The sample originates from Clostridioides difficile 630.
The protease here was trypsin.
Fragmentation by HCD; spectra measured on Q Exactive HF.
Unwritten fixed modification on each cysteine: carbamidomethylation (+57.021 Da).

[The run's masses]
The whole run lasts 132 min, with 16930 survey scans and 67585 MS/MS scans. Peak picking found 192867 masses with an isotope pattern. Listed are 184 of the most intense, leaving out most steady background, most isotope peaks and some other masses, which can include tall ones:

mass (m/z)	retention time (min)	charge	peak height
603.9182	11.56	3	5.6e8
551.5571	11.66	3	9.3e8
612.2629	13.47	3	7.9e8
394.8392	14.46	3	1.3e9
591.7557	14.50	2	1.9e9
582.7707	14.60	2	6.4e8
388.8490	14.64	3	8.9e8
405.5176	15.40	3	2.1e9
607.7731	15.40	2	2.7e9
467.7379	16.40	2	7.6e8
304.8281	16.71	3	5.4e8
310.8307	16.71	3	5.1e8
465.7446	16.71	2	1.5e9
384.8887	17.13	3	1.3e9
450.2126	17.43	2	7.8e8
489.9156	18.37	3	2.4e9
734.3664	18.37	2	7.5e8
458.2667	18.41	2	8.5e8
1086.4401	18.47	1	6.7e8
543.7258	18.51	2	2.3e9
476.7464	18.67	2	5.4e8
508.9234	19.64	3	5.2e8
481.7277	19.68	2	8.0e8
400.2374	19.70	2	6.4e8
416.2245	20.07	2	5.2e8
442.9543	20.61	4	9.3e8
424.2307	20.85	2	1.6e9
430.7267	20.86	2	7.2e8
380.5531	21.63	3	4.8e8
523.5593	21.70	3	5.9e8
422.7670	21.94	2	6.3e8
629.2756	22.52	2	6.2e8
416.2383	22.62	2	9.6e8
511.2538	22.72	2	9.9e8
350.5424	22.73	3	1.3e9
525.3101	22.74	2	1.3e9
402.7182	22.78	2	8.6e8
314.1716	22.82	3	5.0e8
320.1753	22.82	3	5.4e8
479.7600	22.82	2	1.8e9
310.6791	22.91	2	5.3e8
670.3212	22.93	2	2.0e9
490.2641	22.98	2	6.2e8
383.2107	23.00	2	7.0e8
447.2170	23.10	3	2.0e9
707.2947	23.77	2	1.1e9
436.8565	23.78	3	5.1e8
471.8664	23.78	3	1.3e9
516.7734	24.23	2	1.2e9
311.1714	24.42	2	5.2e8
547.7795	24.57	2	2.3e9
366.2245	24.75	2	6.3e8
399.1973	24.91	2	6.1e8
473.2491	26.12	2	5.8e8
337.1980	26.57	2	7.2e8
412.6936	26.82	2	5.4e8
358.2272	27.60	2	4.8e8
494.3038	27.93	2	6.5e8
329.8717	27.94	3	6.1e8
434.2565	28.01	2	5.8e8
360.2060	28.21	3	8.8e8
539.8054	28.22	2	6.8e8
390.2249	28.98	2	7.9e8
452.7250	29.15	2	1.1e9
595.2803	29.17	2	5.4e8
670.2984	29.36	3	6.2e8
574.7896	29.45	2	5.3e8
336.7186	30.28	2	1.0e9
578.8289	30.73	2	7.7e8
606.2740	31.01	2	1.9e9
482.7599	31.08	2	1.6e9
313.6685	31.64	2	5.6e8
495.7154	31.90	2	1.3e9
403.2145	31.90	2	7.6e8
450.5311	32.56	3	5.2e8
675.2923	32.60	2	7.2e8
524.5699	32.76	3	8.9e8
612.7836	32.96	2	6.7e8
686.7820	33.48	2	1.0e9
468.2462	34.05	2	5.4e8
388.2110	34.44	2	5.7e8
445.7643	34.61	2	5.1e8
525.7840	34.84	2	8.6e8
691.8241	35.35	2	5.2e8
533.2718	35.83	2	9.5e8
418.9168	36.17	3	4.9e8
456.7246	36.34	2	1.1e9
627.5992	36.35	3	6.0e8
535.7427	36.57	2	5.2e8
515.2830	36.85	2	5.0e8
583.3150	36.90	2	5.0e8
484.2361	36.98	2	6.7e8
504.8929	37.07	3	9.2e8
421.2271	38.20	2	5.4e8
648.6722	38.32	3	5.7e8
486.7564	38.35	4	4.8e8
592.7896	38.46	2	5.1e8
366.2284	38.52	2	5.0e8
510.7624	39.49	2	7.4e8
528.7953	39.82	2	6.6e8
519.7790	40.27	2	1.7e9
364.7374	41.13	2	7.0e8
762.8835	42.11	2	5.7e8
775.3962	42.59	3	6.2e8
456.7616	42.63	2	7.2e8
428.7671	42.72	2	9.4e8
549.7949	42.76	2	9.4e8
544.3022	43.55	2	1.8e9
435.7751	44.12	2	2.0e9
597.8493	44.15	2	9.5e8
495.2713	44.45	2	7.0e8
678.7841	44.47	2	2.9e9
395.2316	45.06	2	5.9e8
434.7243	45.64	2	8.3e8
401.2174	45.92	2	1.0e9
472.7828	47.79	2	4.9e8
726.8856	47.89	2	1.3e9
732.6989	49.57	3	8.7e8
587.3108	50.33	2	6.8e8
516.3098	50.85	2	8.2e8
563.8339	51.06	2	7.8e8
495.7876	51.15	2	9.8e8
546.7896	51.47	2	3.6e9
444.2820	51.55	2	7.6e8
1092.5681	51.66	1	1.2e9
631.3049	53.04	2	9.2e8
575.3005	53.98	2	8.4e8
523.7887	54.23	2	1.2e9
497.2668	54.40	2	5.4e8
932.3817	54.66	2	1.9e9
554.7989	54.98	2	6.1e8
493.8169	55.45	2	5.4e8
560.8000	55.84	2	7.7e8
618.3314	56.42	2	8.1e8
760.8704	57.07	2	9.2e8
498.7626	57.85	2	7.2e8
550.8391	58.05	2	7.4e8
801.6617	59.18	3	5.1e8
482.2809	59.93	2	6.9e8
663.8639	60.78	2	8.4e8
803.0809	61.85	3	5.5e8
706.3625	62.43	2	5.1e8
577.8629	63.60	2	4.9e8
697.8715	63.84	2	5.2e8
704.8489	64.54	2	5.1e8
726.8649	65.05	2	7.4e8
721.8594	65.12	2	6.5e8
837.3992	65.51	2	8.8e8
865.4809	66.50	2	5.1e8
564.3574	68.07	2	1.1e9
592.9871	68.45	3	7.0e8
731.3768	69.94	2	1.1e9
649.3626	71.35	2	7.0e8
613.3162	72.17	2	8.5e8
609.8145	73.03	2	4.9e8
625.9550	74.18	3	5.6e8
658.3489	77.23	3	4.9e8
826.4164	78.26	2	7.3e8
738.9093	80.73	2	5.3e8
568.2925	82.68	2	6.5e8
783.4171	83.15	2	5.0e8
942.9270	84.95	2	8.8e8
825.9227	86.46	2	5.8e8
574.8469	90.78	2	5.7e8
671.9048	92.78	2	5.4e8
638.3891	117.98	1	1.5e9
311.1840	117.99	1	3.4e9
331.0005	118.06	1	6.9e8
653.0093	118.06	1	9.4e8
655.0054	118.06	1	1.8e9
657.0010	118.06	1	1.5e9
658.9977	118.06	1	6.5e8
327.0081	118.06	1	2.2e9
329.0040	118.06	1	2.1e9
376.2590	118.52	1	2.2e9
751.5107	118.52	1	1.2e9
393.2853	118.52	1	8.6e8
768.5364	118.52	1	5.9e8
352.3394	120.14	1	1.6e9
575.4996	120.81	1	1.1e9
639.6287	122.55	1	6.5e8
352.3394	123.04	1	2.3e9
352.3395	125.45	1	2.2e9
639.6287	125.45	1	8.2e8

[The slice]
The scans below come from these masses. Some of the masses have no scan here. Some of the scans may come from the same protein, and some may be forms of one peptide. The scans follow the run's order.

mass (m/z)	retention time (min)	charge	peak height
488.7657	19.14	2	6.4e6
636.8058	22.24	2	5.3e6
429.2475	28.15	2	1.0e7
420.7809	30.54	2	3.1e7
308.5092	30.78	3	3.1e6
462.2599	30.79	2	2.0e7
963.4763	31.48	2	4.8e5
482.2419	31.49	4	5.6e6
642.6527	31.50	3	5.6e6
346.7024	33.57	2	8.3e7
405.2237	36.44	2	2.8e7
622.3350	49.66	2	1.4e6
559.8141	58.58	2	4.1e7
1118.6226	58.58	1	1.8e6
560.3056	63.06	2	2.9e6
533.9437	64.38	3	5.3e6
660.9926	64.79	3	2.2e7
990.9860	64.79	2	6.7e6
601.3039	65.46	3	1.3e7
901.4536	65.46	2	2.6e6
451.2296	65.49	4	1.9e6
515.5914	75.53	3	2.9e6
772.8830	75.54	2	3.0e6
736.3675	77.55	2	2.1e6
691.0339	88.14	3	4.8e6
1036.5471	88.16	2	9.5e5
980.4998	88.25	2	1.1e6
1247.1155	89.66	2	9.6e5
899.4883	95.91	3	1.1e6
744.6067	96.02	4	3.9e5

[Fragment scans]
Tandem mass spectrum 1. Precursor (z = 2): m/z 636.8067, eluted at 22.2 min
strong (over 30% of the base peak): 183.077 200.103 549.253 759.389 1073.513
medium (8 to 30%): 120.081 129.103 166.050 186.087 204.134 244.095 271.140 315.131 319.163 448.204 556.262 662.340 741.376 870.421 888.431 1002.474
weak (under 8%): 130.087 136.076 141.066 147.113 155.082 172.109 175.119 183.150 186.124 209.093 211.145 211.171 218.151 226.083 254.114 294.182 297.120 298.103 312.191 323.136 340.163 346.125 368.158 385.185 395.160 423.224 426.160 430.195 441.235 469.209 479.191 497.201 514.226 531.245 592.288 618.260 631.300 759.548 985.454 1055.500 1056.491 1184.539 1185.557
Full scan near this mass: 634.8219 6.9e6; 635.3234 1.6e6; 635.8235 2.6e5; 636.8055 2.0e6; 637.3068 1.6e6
Shortlist:
#1 AQANEPLTEDGK: almost certain
Protein: DNA-directed RNA polymerase subunit beta (rpoB, Q18CF1)
Ion assignments: y1-H2O = 129.10, y1-NH3 = 130.09, y1 = 147.11, a2 = 172.11, b2-NH3 = 183.08, internal-PL-CO = 183.15, internal-AN = 186.09, y2-H2O = 186.12, b2 = 200.10, y2 = 204.13, internal-PL = 211.15, internal-NE-H2O = 226.08, internal-NE = 244.10, b3-NH3 = 254.11, b3 = 271.14, internal-PLT-H2O = 294.18, internal-ANE-H2O = 297.12, internal-PLT = 312.19, internal-ANE = 315.13, y3 = 319.16, internal-TED = 346.13, b4-NH3 = 368.16, b4 = 385.19, y4-H2O = 430.20, internal-EPLT = 441.24, y4 = 448.20, b5-NH3 = 497.20, b5 = 514.23, y5-H2O = 531.25, y5 = 549.25, internal-PLTED = 556.26, y11-H2O²⁺ = 592.29, y6 = 662.34, y7-H2O = 741.38, y7 = 759.39, y8-H2O = 870.42, y8 = 888.43, y9-NH3 = 985.45, y9 = 1002.47, y10-H2O = 1055.50, y10-NH3 = 1056.49, y10 = 1073.51, y11-NH3 = 1184.54

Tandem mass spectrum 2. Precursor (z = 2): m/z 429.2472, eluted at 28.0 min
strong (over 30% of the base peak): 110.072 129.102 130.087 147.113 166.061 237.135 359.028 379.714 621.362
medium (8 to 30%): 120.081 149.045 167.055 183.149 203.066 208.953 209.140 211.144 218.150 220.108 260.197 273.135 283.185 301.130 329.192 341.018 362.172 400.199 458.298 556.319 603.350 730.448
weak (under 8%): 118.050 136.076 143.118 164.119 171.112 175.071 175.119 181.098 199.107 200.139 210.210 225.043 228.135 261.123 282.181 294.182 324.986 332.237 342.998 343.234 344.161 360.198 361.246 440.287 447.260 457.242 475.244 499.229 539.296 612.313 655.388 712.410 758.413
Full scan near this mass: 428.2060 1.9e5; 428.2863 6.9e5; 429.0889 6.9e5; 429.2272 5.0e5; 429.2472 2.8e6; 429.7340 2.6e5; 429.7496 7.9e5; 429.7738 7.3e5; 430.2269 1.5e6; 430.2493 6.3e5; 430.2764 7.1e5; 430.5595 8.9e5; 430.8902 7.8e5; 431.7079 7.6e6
Shortlist:
#1 VHYPTLK: almost certain
Protein: DNA-directed RNA polymerase subunit beta (rpoB, Q18CF1)
Ion assignments: Imm-H = 110.07, y1-H2O = 129.10, y1-NH3 = 130.09, Imm-Y = 136.08, y1 = 147.11, a2 = 209.14, b2 = 237.14, y2 = 260.20, y3-H2O = 343.23, internal-YPT-H2O = 344.16, y3 = 361.25, internal-YPT = 362.17, y6²⁺ = 379.71, b3 = 400.20, y4-H2O = 440.29, y4 = 458.30, internal-HYPT = 499.23, y5-H2O = 603.35, y5 = 621.36

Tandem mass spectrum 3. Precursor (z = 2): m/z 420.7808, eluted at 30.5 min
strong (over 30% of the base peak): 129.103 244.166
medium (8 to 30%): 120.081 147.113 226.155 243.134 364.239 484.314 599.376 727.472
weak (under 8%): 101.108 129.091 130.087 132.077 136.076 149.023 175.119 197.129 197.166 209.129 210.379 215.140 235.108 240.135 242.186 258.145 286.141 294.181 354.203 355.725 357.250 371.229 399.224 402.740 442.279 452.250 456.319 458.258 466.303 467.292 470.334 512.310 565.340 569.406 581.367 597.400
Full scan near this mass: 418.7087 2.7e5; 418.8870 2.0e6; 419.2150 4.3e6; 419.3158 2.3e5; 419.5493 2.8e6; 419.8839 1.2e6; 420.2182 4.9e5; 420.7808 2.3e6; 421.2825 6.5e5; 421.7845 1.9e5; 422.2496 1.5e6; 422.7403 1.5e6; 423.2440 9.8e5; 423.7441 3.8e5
Shortlist:
#1 IKELIPK: more likely than not
#2 LKEILPK: less likely
Protein: DNA-directed RNA polymerase subunit beta (rpoB, Q18CF1)
Ion assignments, assuming the first: Imm-K = 101.11, y1-H2O = 129.10, y1-NH3 = 130.09, y1 = 147.11, internal-EL-CO = 215.14, y2-H2O = 226.16, internal-KE-H2O = 240.14, b2 = 242.19, internal-EL = 243.13, y2 = 244.17, internal-KE = 258.15, b3-NH3 = 354.20, y6-NH3²⁺ = 355.73, y3 = 357.25, y6²⁺ = 364.24, b3 = 371.23, a4 = 456.32, b4-H2O = 466.30, y4 = 470.33, b4 = 484.31, a5 = 569.41, y5-H2O = 581.37, b5 = 597.40, y5 = 599.38, y6 = 727.47

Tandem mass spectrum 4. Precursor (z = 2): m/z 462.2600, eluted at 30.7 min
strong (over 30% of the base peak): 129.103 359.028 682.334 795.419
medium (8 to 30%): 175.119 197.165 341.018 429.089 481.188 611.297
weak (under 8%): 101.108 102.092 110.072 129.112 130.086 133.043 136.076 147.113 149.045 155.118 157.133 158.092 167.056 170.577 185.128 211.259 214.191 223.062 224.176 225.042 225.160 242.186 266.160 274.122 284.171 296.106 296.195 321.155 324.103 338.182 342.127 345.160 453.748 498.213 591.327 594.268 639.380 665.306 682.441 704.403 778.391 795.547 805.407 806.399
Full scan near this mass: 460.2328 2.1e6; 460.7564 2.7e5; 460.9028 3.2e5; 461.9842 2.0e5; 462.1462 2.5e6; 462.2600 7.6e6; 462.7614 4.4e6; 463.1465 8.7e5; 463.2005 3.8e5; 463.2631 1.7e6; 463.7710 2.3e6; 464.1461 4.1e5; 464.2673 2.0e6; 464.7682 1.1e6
Shortlist:
#1 KLALCYR: almost certain
Protein: DNA-directed RNA polymerase subunit beta (rpoB, Q18CF1)
Ion assignments: a1 = 101.11, Imm-R = 129.11, Imm-C(cam) = 133.04, Imm-Y = 136.08, internal-LA-CO = 157.13, y1-NH3 = 158.09, y1 = 175.12, internal-LA = 185.13, a2 = 214.19, b2-H2O = 224.18, b2-NH3 = 225.16, b2 = 242.19, internal-LC = 274.12, internal-CY-CO = 296.11, b3-NH3 = 296.20, y2-NH3 = 321.16, internal-CY = 324.10, y2 = 338.18, internal-ALC = 345.16, p-NH3²⁺ = 453.75, y3-NH3 = 481.19, y3 = 498.21, y4-NH3 = 594.27, y4 = 611.30, y5-NH3 = 665.31, y5 = 682.33, y6-NH3 = 778.39, y6 = 795.42

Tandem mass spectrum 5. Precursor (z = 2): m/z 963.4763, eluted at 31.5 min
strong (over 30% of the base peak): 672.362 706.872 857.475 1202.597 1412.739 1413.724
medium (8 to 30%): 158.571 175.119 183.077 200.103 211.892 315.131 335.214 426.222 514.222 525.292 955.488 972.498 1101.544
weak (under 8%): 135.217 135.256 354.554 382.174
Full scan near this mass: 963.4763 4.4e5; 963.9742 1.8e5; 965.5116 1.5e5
Against scan 1, the neutral mass is about 653.34 Da heavier. Recurring here: that scan's b2 and b5. Shifted by that mass: that scan's y2 to 857.48 (y7 here), y3 to 972.50 (y8 here), y4 to 1101.54 (y9 here), y5 to 1202.60 (y10 here), y7 to 1412.74 (y12 here).
Shortlist:
#1 AQANEPLTEDGKFVNHR: almost certain
Protein: DNA-directed RNA polymerase subunit beta (rpoB, Q18CF1)
Ion assignments: y1 = 175.12, b2-NH3 = 183.08, b2 = 200.10, internal-ANE = 315.13, y3 = 426.22, b5 = 514.22, y4 = 525.29, y5 = 672.36, y12²⁺ = 706.87, y7 = 857.48, y8-NH3 = 955.49, y8 = 972.50, y9 = 1101.54, y10 = 1202.60, y12 = 1412.74

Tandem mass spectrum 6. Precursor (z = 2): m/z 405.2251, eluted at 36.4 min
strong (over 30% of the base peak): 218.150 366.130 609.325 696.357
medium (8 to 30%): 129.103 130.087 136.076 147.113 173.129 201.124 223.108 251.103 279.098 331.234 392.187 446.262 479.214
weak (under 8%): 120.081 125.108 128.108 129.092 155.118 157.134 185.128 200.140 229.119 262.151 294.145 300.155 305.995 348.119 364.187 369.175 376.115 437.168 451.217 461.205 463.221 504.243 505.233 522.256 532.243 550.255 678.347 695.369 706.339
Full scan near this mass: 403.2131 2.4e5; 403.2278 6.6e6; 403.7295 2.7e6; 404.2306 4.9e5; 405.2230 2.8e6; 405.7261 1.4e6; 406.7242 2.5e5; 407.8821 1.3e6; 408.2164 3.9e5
Shortlist:
#1 ISYDLAK: almost certain
Protein: DNA-directed RNA polymerase subunit beta (rpoB, Q18CF1)
Ion assignments: y1-H2O = 129.10, y1-NH3 = 130.09, Imm-Y = 136.08, y1 = 147.11, internal-LA-CO = 157.13, a2 = 173.13, internal-LA = 185.13, y2-H2O = 200.14, b2 = 201.12, y2 = 218.15, internal-SY-CO = 223.11, internal-DL = 229.12, internal-SY = 251.10, internal-YD = 279.10, internal-DLA = 300.16, y3 = 331.23, internal-SYD-H2O = 348.12, b3 = 364.19, internal-SYD = 366.13, y4 = 446.26, a4 = 451.22, b4-H2O = 461.21, internal-YDLA = 463.22, b4 = 479.21, y5 = 609.33, y6-H2O = 678.35, y6 = 696.36

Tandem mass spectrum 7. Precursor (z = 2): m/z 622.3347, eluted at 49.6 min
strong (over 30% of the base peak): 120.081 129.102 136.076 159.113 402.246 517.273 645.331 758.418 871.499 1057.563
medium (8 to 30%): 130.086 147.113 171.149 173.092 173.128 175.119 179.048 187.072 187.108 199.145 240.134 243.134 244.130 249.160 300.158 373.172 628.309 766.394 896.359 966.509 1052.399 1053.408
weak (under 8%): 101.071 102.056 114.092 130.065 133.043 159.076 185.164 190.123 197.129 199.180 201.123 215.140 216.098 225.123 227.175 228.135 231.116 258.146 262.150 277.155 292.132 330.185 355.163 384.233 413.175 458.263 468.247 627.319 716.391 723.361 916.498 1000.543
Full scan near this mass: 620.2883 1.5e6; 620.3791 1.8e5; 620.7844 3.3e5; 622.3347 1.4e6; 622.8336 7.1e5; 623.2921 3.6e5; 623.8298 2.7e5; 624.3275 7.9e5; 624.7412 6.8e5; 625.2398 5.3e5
Shortlist:
#1 SVGELLQN(deam)QVR: almost certain
Protein: DNA-directed RNA polymerase subunit beta (rpoB, Q18CF1)
Ion assignments: Imm-Q = 101.07, Imm-E = 102.06, internal-GE-CO = 159.08, a2 = 159.11, y1 = 175.12, internal-GE = 187.07, b2 = 187.11, internal-LL-CO = 199.18, internal-EL-CO = 215.14, internal-EL-H2O = 225.12, internal-LL = 227.18, internal-QV = 228.14, internal-EL = 243.13, b3 = 244.13, internal-GEL = 300.16, b4-H2O = 355.16, b4 = 373.17, y3-H2O = 384.23, y3 = 402.25, b5-H2O = 468.25, y4 = 517.27, y5-NH3 = 628.31, y5 = 645.33, y6 = 758.42, y7 = 871.50, y8 = 1000.54, y9 = 1057.56

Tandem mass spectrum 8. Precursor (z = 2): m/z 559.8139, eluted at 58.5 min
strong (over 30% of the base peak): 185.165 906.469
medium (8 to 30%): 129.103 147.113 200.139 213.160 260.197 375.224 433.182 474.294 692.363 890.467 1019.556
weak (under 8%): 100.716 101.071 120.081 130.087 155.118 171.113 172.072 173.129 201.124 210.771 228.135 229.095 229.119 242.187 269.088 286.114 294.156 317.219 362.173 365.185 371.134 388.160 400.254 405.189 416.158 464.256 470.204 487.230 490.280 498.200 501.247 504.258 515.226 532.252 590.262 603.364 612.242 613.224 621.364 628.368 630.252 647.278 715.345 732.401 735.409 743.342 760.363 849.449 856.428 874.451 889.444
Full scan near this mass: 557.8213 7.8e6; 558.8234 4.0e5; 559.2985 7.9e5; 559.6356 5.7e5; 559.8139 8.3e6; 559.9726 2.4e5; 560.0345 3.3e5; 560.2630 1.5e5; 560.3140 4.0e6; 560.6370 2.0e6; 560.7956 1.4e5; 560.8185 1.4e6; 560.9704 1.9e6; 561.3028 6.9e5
Shortlist:
#1 VIGNNFVDIK: almost certain
Protein: DNA-directed RNA polymerase subunit beta (rpoB, Q18CF1)
Ion assignments: Imm-F = 120.08, y1-H2O = 129.10, y1-NH3 = 130.09, y1 = 147.11, internal-IG = 171.11, internal-GN = 172.07, a2 = 185.17, internal-DI-CO = 201.12, b2 = 213.16, internal-NN = 229.10, internal-DI = 229.12, a3 = 242.19, y2 = 260.20, internal-GNN = 286.11, internal-FVD = 362.17, y3 = 375.22, internal-GNNF = 433.18, y4 = 474.29, y5 = 621.36, y6 = 735.41, y7 = 849.45, y8-NH3 = 889.44, y8 = 906.47, y9 = 1019.56

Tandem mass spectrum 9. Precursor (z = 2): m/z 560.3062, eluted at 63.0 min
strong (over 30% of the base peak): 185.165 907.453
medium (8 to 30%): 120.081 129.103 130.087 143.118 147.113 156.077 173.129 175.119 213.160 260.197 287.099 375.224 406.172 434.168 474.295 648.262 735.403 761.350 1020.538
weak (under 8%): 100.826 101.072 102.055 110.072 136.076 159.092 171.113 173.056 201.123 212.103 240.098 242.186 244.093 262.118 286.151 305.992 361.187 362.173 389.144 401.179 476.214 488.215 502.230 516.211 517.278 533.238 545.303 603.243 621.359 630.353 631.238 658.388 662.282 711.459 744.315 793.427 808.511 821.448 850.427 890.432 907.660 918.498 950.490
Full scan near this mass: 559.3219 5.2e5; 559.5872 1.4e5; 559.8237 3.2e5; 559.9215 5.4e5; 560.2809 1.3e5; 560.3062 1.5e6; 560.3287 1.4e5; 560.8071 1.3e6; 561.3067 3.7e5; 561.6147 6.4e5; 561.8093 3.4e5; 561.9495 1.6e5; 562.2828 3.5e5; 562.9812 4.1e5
Against scan 8, the neutral mass is about 0.98 Da heavier. The peaks in common include that scan's b2, y1, y2, y3, y4, y5 and y6. Shifted by that mass: scan 8's y7 to 850.43, y8 to 907.45, y9 to 1020.54.
Shortlist:
#1 VIGN(deam)NFVDIK: highly likely
Protein: DNA-directed RNA polymerase subunit beta (rpoB, Q18CF1)
Ion assignments: Imm-F = 120.08, y1-H2O = 129.10, y1-NH3 = 130.09, internal-IG-CO = 143.12, y1 = 147.11, internal-IG = 171.11, internal-GN(deam) = 173.06, a2 = 185.17, b2 = 213.16, a3 = 242.19, y2 = 260.20, internal-NF = 262.12, internal-GN(deam)N = 287.10, internal-NFV = 361.19, internal-FVD = 362.17, y3 = 375.22, internal-GN(deam)NF = 434.17, y4 = 474.30, internal-N(deam)NFV = 476.21, y5 = 621.36, y6 = 735.40, y7 = 850.43, y8-NH3 = 890.43, y8 = 907.45, y9 = 1020.54

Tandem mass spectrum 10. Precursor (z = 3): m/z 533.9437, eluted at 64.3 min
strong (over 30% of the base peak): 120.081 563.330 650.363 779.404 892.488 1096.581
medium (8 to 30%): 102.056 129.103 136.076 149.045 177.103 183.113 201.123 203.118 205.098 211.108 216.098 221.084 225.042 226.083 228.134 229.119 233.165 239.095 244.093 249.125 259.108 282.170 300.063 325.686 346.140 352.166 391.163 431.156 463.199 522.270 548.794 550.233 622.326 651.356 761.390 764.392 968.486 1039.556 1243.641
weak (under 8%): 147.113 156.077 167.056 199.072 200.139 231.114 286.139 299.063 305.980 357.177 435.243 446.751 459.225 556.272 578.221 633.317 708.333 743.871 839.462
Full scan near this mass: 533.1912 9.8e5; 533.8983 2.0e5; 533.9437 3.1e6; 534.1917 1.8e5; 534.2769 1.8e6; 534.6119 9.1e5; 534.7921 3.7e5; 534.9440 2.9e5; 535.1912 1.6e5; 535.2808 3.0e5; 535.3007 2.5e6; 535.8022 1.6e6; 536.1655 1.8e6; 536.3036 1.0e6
Shortlist:
#1 INEFGFIESPYRK: almost certain
Protein: DNA-directed RNA polymerase subunit beta (rpoB, Q18CF1)
Ion assignments: Imm-E = 102.06, Imm-F = 120.08, y1-H2O = 129.10, Imm-Y = 136.08, y1 = 147.11, internal-FG-CO = 177.10, a2 = 200.14, internal-FG = 205.10, b2-NH3 = 211.11, internal-NE-CO = 216.10, internal-NE-H2O = 226.08, b2 = 228.13, internal-NE = 244.09, y4²⁺ = 282.17, y5²⁺ = 325.69, internal-FGF = 352.17, b3 = 357.18, internal-NEF = 391.16, y7²⁺ = 446.75, y9²⁺ = 548.79, y4 = 563.33, y10²⁺ = 622.33, y5 = 650.36, b6 = 708.33, y12²⁺ = 743.87, y6-H2O = 761.39, y6 = 779.40, y7 = 892.49, y8 = 1039.56, y9 = 1096.58, y10 = 1243.64

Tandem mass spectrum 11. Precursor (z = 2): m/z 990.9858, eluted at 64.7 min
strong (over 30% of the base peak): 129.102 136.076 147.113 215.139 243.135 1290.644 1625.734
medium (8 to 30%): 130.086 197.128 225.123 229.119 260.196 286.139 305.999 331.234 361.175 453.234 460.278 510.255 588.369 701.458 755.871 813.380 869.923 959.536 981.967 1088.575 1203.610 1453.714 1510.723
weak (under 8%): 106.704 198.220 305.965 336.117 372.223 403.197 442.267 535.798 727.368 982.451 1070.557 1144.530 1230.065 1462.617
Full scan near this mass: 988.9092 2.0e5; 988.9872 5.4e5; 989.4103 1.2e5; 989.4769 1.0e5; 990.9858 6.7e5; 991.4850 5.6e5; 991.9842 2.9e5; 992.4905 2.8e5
Shortlist:
#1 EILDGYSDEEEIKEAIK: almost certain
Protein: DNA-directed RNA polymerase subunit beta (rpoB, Q18CF1)
Ion assignments: y1-H2O = 129.10, y1-NH3 = 130.09, Imm-Y = 136.08, y1 = 147.11, a2 = 215.14, b2-H2O = 225.12, internal-LD = 229.12, b2 = 243.14, y2 = 260.20, internal-LDG = 286.14, y3 = 331.23, internal-DGY = 336.12, y4-H2O = 442.27, b4-H2O = 453.23, y4 = 460.28, b5-H2O = 510.26, y9-H2O²⁺ = 535.80, y5 = 588.37, y6 = 701.46, y12²⁺ = 727.37, y13²⁺ = 755.87, y14²⁺ = 813.38, y15²⁺ = 869.92, y8 = 959.54, p-H2O²⁺ = 981.97, y9-H2O = 1070.56, y9 = 1088.58, y10 = 1203.61, y11 = 1290.64, y12 = 1453.71, y13 = 1510.72, y14 = 1625.73

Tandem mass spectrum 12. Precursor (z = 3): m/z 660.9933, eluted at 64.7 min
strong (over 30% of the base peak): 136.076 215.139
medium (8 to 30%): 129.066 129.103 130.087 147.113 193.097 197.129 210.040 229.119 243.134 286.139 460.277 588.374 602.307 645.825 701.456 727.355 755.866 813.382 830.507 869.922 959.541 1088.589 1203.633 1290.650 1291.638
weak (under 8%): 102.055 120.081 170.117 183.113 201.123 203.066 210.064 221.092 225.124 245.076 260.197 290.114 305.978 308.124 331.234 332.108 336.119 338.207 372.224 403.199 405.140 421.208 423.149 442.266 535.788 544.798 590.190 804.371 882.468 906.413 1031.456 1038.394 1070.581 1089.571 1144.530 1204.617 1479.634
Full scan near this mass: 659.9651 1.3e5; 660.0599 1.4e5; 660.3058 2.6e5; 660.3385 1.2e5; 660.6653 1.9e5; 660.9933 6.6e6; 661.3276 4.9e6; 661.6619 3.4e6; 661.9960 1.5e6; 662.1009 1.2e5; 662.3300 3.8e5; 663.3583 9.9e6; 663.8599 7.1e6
The same neutral mass as scan 11, in a different charge state and at about the same time. Recurring here: that scan's y6, y8, y9, y11, y12²⁺, y13²⁺, y14²⁺ and y15²⁺.
Shortlist:
#1 EILDGYSDEEEIKEAIK: almost certain
Protein: DNA-directed RNA polymerase subunit beta (rpoB, Q18CF1)
Ion assignments: a1 = 102.06, y1-H2O = 129.10, y1-NH3 = 130.09, Imm-Y = 136.08, y1 = 147.11, internal-GY-CO = 193.10, internal-LD-CO = 201.12, internal-SD = 203.07, a2 = 215.14, internal-GY = 221.09, b2-H2O = 225.12, internal-LD = 229.12, b2 = 243.13, internal-DE = 245.08, y2 = 260.20, internal-LDG = 286.14, internal-GYS-H2O = 290.11, internal-GYS = 308.12, y3 = 331.23, internal-SDE = 332.11, internal-DGY = 336.12, b3-H2O = 338.21, internal-DGYS = 423.15, y4-H2O = 442.27, y4 = 460.28, y9-H2O²⁺ = 535.79, y9²⁺ = 544.80, y5 = 588.37, y10²⁺ = 602.31, y11²⁺ = 645.83, y6 = 701.46, y12²⁺ = 727.36, y13²⁺ = 755.87, y14-H2O²⁺ = 804.37, y14²⁺ = 813.38, y15²⁺ = 869.92, y8 = 959.54, y9-H2O = 1070.58, y9 = 1088.59, y11 = 1290.65

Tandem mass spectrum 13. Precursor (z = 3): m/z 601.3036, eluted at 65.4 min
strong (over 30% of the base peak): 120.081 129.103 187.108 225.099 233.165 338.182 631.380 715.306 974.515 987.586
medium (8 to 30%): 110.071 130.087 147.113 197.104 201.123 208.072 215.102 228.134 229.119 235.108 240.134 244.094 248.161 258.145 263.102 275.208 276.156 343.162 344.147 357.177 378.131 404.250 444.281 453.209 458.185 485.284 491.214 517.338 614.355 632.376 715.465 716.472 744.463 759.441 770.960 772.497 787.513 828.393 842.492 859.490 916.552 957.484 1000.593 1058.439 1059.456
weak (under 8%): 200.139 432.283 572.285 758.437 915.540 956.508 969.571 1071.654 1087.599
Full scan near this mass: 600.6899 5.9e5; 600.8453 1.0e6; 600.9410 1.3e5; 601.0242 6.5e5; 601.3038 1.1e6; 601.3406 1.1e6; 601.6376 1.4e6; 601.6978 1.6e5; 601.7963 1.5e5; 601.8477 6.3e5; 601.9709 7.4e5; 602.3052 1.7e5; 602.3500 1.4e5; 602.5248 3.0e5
Shortlist:
#1 SHIDFDIDDLNIKEK: almost certain
Protein: DNA-directed RNA polymerase subunit beta (rpoB, Q18CF1)
Ion assignments: Imm-H = 110.07, Imm-F = 120.08, y1-H2O = 129.10, y1-NH3 = 130.09, y1 = 147.11, a2 = 197.10, internal-LN-CO = 200.14, internal-ID-CO = 201.12, b2 = 225.10, internal-LN = 228.13, internal-ID = 229.12, internal-DF-CO = 235.11, y2-H2O = 258.15, internal-DF = 263.10, y2 = 276.16, b3 = 338.18, internal-DLN = 343.16, internal-DID = 344.15, internal-DFD = 378.13, y3 = 404.25, b4 = 453.21, internal-IDFD = 491.21, y4 = 517.34, y5-NH3 = 614.36, y5 = 631.38, b6 = 715.31, y6 = 744.46, b7 = 828.39, y7 = 859.49, y8-H2O = 956.51, y8-NH3 = 957.48, y8 = 974.52, b9 = 1058.44, y9 = 1087.60

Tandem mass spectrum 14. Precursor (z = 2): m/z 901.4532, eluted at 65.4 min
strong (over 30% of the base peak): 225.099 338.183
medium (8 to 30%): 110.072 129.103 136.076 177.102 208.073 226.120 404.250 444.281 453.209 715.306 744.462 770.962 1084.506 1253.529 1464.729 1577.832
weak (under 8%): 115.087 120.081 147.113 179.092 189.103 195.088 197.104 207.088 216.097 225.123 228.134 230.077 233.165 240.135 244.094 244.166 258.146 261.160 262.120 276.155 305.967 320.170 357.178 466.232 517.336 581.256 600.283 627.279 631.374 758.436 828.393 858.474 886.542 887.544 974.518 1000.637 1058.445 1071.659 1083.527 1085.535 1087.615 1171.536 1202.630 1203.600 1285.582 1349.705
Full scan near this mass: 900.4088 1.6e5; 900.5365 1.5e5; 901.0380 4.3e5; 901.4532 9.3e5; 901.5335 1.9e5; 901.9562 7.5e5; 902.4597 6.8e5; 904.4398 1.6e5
The same neutral mass as scan 13, in a different charge state and at about the same time. Shared peaks include scan 13's y1, y2, y3, y4, y5, y6, y8 and y9.
Shortlist:
#1 SHIDFDIDDLNIKEK: almost certain
Protein: DNA-directed RNA polymerase subunit beta (rpoB, Q18CF1)
Ion assignments: Imm-H = 110.07, Imm-F = 120.08, y1-H2O = 129.10, y1 = 147.11, a2 = 197.10, b2-H2O = 207.09, b2 = 225.10, internal-LN = 228.13, y2-H2O = 258.15, y2 = 276.16, b3-H2O = 320.17, b3 = 338.18, y3 = 404.25, b4 = 453.21, y4 = 517.34, b5 = 600.28, y5 = 631.37, b6 = 715.31, y6 = 744.46, b7 = 828.39, y8 = 974.52, b9 = 1058.45, y9 = 1087.62, b10 = 1171.54, y10 = 1202.63, b11 = 1285.58, y11 = 1349.71, y12 = 1464.73, y13 = 1577.83

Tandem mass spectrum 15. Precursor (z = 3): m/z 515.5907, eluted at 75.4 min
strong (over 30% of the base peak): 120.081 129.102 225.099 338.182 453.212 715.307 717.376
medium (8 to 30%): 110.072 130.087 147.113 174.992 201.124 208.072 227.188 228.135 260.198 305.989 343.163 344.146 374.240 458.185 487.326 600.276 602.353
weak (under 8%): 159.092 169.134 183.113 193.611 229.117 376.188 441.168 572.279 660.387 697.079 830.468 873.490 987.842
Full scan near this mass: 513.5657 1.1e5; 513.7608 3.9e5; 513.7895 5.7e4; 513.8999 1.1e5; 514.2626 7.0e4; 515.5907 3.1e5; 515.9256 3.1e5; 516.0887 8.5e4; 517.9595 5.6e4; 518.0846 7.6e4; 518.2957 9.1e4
Against scan 13, this peptide measures about 257.14 Da lighter. Recurring here: scan 13's b2, b3, b4, b6 and y1. Shifted by that mass: scan 13's y4 to 260.20 (y2 here), y5 to 374.24 (y3 here), y6 to 487.33 (y4 here), y7 to 602.35 (y5 here), y8 to 717.38 (y6 here).
Shortlist:
#1 SHIDFDIDDLNIK: almost certain
Protein: DNA-directed RNA polymerase subunit beta (rpoB, Q18CF1)
Ion assignments: Imm-H = 110.07, Imm-F = 120.08, y1-H2O = 129.10, y1-NH3 = 130.09, y1 = 147.11, internal-ID-CO = 201.12, b2 = 225.10, internal-LN = 228.14, internal-ID = 229.12, y2 = 260.20, b3 = 338.18, internal-DLN = 343.16, internal-DID = 344.15, y3 = 374.24, internal-IDF = 376.19, b4 = 453.21, y4 = 487.33, b5 = 600.28, y5 = 602.35, b6 = 715.31, y6 = 717.38, y7 = 830.47

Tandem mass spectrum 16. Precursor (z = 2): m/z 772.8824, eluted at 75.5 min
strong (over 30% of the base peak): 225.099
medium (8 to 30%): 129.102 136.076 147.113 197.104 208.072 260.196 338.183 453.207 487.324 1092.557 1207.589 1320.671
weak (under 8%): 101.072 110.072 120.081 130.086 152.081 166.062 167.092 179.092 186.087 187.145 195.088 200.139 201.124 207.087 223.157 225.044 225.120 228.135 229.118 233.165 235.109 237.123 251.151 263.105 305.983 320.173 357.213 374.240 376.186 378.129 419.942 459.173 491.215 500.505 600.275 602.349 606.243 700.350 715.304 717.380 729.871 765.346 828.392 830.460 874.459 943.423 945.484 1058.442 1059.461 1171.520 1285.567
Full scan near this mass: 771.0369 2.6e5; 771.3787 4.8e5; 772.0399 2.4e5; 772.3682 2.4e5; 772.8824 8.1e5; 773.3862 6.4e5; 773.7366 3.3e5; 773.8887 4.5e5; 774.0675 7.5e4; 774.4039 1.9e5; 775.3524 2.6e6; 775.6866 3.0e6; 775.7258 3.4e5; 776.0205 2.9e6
Same neutral mass as scan 15, in a different charge state and at about the same time. The peaks in common include scan 15's b6, y1, y2, y3, y4, y5, y6 and y7.
Shortlist:
#1 SHIDFDIDDLNIK: almost certain
Protein: DNA-directed RNA polymerase subunit beta (rpoB, Q18CF1)
Ion assignments: Imm-H = 110.07, Imm-F = 120.08, y1-H2O = 129.10, y1-NH3 = 130.09, y1 = 147.11, a2 = 197.10, internal-LN-CO = 200.14, internal-ID-CO = 201.12, b2-H2O = 207.09, internal-HI-CO = 223.16, b2 = 225.10, internal-LN = 228.14, internal-ID = 229.12, internal-DF-CO = 235.11, internal-HI = 251.15, y2 = 260.20, internal-DF = 263.11, b3-H2O = 320.17, b3 = 338.18, y3-NH3 = 357.21, y3 = 374.24, internal-IDF = 376.19, internal-DFD = 378.13, b4 = 453.21, internal-DIDD = 459.17, y4 = 487.32, internal-IDFD = 491.22, b5 = 600.28, y5 = 602.35, y6-NH3 = 700.35, b6 = 715.30, y6 = 717.38, b7 = 828.39, y7 = 830.46, b8 = 943.42, y8 = 945.48, b9 = 1058.44, y9 = 1092.56, b10 = 1171.52, y10 = 1207.59, b11 = 1285.57, y11 = 1320.67

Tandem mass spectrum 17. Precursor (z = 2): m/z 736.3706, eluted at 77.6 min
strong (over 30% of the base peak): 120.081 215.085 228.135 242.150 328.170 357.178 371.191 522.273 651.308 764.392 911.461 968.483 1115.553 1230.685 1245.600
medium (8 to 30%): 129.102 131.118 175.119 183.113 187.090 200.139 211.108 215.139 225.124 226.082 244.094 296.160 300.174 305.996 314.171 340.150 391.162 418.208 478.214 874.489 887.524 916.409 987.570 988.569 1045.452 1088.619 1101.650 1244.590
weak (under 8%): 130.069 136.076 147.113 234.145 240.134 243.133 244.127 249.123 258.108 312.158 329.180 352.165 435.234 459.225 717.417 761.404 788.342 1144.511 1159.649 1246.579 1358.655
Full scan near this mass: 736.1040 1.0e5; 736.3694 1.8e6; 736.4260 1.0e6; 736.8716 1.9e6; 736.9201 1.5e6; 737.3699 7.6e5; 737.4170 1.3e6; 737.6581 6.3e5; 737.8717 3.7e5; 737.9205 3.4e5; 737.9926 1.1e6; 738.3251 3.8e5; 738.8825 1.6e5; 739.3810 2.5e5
Compared with scan 10, this peptide measures about 128.08 Da lighter. Recurring here: that scan's b2 and b3. Moved by the same mass: that scan's y5 to 522.27 (y4 here), y6 to 651.31 (y5 here), y7 to 764.39 (y6 here), y8 to 911.46 (y7 here), y9 to 968.48 (y8 here).
Shortlist:
#1 INEFGFIESPYR: highly likely
Protein: DNA-directed RNA polymerase subunit beta (rpoB, Q18CF1)
Ion assignments: Imm-F = 120.08, Imm-Y = 136.08, y1 = 175.12, a2 = 200.14, b2-NH3 = 211.11, internal-IE-CO = 215.14, internal-IE-H2O = 225.12, internal-NE-H2O = 226.08, b2 = 228.14, internal-IE = 243.13, internal-NE = 244.09, a3 = 329.18, b3-NH3 = 340.15, internal-FGF = 352.17, b3 = 357.18, internal-NEF = 391.16, y3-NH3 = 418.21, y3 = 435.23, y4 = 522.27, y5 = 651.31, y6 = 764.39, y7 = 911.46, y8 = 968.48, y9 = 1115.55, y10 = 1244.59, y10 M+1 = 1245.60

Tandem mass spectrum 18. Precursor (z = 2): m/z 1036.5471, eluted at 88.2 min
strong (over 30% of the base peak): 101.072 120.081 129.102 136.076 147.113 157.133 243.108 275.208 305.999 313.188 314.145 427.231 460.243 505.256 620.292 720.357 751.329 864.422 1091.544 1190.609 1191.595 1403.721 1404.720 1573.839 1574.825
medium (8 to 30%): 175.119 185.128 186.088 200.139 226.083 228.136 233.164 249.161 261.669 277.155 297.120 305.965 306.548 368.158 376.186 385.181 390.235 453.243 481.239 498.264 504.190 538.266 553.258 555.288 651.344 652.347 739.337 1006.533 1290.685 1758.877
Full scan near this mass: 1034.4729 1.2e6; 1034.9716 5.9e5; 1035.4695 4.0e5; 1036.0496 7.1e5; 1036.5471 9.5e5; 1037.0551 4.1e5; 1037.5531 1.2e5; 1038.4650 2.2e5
Shortlist:
#1 AIQNAGINVVNLLMDDDKK at M+1: almost certain
Protein: DNA-directed RNA polymerase subunit beta (rpoB, Q18CF1)
Ion assignments: Imm-Q = 101.07, y1-H2O = 129.10, y1 = 147.11, a2 = 157.13, b2 = 185.13, internal-NA = 186.09, internal-IN-CO = 200.14, internal-IN = 228.14, internal-QN = 243.11, y2 = 275.21, b3 = 313.19, internal-QNA = 314.15, y3 = 390.24, b4 = 427.23, b5-NH3 = 481.24, b5 = 498.26, y4 = 505.26, b6-NH3 = 538.27, b6 = 555.29, y5 = 620.29, b7-NH3 = 651.34, b7-NH3 M+1 = 652.35, y6 = 751.33, y7 = 864.42, y9 = 1091.54, y10 = 1190.61, y12 = 1403.72, y12 M+1 = 1404.72, y14 = 1573.84

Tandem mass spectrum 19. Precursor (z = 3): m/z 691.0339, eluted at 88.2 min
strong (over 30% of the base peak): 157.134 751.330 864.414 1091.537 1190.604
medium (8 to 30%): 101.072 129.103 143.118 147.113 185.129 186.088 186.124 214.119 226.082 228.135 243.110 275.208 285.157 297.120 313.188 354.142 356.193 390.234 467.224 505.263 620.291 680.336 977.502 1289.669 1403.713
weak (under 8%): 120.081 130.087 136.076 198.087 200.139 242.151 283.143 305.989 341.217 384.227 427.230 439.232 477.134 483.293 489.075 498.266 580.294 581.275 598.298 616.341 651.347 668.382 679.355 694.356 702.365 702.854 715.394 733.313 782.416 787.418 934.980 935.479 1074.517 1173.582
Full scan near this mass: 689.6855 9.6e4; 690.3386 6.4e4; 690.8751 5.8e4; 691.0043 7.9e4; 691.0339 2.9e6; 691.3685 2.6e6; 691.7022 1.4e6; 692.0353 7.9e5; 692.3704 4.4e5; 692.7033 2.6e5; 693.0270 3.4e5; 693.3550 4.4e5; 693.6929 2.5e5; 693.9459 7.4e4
Shortlist:
#1 AIQNAGINVVNLLMDDDKK: almost certain
Protein: DNA-directed RNA polymerase subunit beta (rpoB, Q18CF1)
Ion assignments: Imm-Q = 101.07, y1-H2O = 129.10, y1-NH3 = 130.09, y1 = 147.11, a2 = 157.13, b2 = 185.13, internal-NA = 186.09, internal-NV-CO = 186.12, internal-IN-CO = 200.14, internal-NV = 214.12, internal-IN = 228.14, internal-IQ = 242.15, internal-QN = 243.11, y2 = 275.21, internal-GIN = 285.16, b3 = 313.19, internal-NLL = 341.22, internal-IQN = 356.19, internal-GINV = 384.23, y3 = 390.23, b4 = 427.23, b5 = 498.27, y4 = 505.26, y5 = 620.29, b7-NH3 = 651.35, b7 = 668.38, y12²⁺ = 702.37, y6-H2O = 733.31, y6 = 751.33, b8 = 782.42, y14²⁺ = 787.42, y7 = 864.41, y17-H2O²⁺ = 934.98, y17-NH3²⁺ = 935.48, y8 = 977.50, y9-NH3 = 1074.52, y9 = 1091.54, y10-NH3 = 1173.58, y10 = 1190.60, y11 = 1289.67, y12 = 1403.71

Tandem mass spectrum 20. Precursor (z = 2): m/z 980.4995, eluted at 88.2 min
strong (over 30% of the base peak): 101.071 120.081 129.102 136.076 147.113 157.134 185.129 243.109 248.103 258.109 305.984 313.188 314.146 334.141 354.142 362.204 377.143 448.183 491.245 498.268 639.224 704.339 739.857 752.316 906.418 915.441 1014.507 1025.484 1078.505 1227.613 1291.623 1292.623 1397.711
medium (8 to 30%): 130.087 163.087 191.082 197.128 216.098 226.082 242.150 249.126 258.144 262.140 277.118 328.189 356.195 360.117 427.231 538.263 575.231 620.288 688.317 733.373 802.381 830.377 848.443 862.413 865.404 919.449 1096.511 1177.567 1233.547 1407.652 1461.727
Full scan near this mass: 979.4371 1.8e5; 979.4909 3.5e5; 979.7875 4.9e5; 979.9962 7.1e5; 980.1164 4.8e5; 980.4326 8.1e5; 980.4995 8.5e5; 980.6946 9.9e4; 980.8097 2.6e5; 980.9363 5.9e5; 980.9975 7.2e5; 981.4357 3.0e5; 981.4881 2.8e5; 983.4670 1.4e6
Shortlist:
#1 AIQNAGINVVNLLM(ox)DDDK at M+1: almost certain
Protein: DNA-directed RNA polymerase subunit beta (rpoB, Q18CF1)
Ion assignments: Imm-Q = 101.07, y1-H2O = 129.10, y1-NH3 = 130.09, y1 = 147.11, a2 = 157.13, b2 = 185.13, internal-AGI = 242.15, internal-NAG = 243.11, y2 = 262.14, b3 = 313.19, internal-QNA = 314.15, internal-IQN = 356.20, b4 = 427.23, b5 = 498.27, b6-NH3 = 538.26, y5-CH4SO = 575.23, y5 = 639.22, y6-CH4SO = 688.32, y6 = 752.32, y7 = 865.40, y8-CH4SO = 915.44, y9-CH4SO = 1014.51, y9 = 1078.51, y11 = 1291.62, y11 M+1 = 1292.62, y13 = 1461.73

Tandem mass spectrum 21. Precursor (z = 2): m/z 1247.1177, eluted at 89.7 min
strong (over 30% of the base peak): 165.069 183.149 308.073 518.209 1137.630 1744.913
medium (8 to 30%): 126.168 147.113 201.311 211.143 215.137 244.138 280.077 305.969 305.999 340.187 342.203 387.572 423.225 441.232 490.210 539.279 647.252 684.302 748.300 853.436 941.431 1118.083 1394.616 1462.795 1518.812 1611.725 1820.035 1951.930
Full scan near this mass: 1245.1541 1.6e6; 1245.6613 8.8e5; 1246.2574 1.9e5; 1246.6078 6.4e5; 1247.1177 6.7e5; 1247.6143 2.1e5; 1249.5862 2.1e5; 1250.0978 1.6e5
Shortlist:
#1 M(ox)CPIETPEGPN(deam)IGLINSLGTYAK at M+1: about even
#2 M(ox)CPIETPEGPNIGLIN(deam)SLGTYAK at M+1: about even
Protein: DNA-directed RNA polymerase subunit beta (rpoB, Q18CF1)
Ion assignments, assuming the first: y1 = 147.11, a2 = 280.08, b2 = 308.07, internal-PIE = 340.19, internal-PIET = 441.23, b4 = 518.21, y5 = 539.28, b5 = 647.25, b6-CH4SO = 684.30, b6 = 748.30, y8 = 853.44, y15 = 1518.81, y17 = 1744.91

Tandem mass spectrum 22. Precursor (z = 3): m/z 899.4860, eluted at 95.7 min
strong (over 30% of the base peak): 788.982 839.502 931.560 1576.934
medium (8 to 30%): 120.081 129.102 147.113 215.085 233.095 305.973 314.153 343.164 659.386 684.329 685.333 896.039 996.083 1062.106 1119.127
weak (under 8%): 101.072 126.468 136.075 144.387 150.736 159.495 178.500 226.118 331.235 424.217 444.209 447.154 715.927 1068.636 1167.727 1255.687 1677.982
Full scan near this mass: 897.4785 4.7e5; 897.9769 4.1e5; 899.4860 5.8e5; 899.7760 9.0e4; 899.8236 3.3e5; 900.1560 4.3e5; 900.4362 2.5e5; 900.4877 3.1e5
Shortlist:
#1 MTVQDMEAITPQALVNIRPVSAAIK: highly likely
Protein: DNA-directed RNA polymerase subunit beta (rpoB, Q18CF1)
Ion assignments: Imm-Q = 101.07, y1-H2O = 129.10, y1 = 147.11, b2-H2O = 215.09, internal-PQ = 226.12, b2 = 233.10, b3-H2O = 314.15, y3 = 331.24, internal-TVQD = 444.21, internal-DMEA = 447.15, y15²⁺ = 788.98, y16²⁺ = 839.50, y17²⁺ = 896.04, y18²⁺ = 931.56, y19²⁺ = 996.08, y10 = 1068.64, y21²⁺ = 1119.13, y11 = 1167.73, y15 = 1576.93, y16 = 1677.98

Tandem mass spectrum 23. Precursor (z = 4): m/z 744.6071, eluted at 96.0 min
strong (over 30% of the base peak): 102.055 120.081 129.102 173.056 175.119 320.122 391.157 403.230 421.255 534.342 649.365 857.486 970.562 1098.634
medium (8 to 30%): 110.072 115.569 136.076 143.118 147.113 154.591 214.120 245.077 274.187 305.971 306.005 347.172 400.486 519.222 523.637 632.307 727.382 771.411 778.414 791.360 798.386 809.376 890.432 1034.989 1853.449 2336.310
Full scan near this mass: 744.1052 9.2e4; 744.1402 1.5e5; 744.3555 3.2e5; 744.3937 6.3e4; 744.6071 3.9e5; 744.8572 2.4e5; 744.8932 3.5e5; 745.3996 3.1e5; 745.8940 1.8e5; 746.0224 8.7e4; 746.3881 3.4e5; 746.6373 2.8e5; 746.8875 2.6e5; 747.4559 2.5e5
Shortlist:
#1 FDKETSTVTDEIHYLTADEEDLFVR at M+2: highly likely
Protein: DNA-directed RNA polymerase subunit beta (rpoB, Q18CF1)
Ion assignments: Imm-E = 102.06, Imm-H = 110.07, Imm-F = 120.08, Imm-Y = 136.08, y1 = 175.12, y2 = 274.19, y3 = 421.26, y4 = 534.34, y5 = 649.37, y6 = 778.41, b7-H2O = 791.36, b7 = 809.38, b15²⁺ = 890.43

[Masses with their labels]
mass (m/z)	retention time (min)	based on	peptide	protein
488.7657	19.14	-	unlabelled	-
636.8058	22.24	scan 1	AQANEPLTEDGK	rpoB
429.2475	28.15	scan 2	VHYPTLK	rpoB
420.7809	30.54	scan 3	IKELIPK (I or L uncertain)	rpoB
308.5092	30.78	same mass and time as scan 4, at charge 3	KLALCYR	rpoB
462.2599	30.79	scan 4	KLALCYR	rpoB
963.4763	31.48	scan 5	AQANEPLTEDGKFVNHR	rpoB
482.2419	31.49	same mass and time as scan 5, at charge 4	AQANEPLTEDGKFVNHR	rpoB
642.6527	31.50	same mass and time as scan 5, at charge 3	AQANEPLTEDGKFVNHR	rpoB
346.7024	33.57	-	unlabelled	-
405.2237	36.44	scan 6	ISYDLAK	rpoB
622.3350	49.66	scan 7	SVGELLQN(deam)QVR	rpoB
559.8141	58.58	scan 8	VIGNNFVDIK	rpoB
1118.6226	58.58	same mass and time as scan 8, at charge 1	VIGNNFVDIK	rpoB
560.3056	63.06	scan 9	VIGN(deam)NFVDIK	rpoB
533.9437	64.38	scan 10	INEFGFIESPYRK	rpoB
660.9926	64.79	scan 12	EILDGYSDEEEIKEAIK	rpoB
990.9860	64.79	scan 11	EILDGYSDEEEIKEAIK	rpoB
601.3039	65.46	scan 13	SHIDFDIDDLNIKEK	rpoB
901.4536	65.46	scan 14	SHIDFDIDDLNIKEK	rpoB
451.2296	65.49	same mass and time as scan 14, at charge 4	SHIDFDIDDLNIKEK	rpoB
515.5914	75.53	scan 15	SHIDFDIDDLNIK	rpoB
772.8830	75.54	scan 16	SHIDFDIDDLNIK	rpoB
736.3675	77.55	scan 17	INEFGFIESPYR	rpoB
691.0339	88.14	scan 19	AIQNAGINVVNLLMDDDKK	rpoB
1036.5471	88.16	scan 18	AIQNAGINVVNLLMDDDKK at M+1	rpoB
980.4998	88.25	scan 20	AIQNAGINVVNLLM(ox)DDDK at M+1	rpoB
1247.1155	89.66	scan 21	M(ox)CPIETPEGPN(deam)IGLINSLGTYAK at M+1 (uncertain)	rpoB
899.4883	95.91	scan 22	MTVQDMEAITPQALVNIRPVSAAIK	rpoB
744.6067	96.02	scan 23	FDKETSTVTDEIHYLTADEEDLFVR at M+2	rpoB

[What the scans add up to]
- Scans 1, 2, 3, 4, 5, 6, 7, 8, 9, 10, 11, 12, 13, 14, 15, 16, 17, 18, 19, 20, 21, 22 and 23: 18 peptides of DNA-directed RNA polymerase subunit beta (rpoB, Q18CF1). These scans cover residues 277-283, 309-334, 337-385, 388-394, 431-441, 455-479 and 534-611 of its 1238 residues.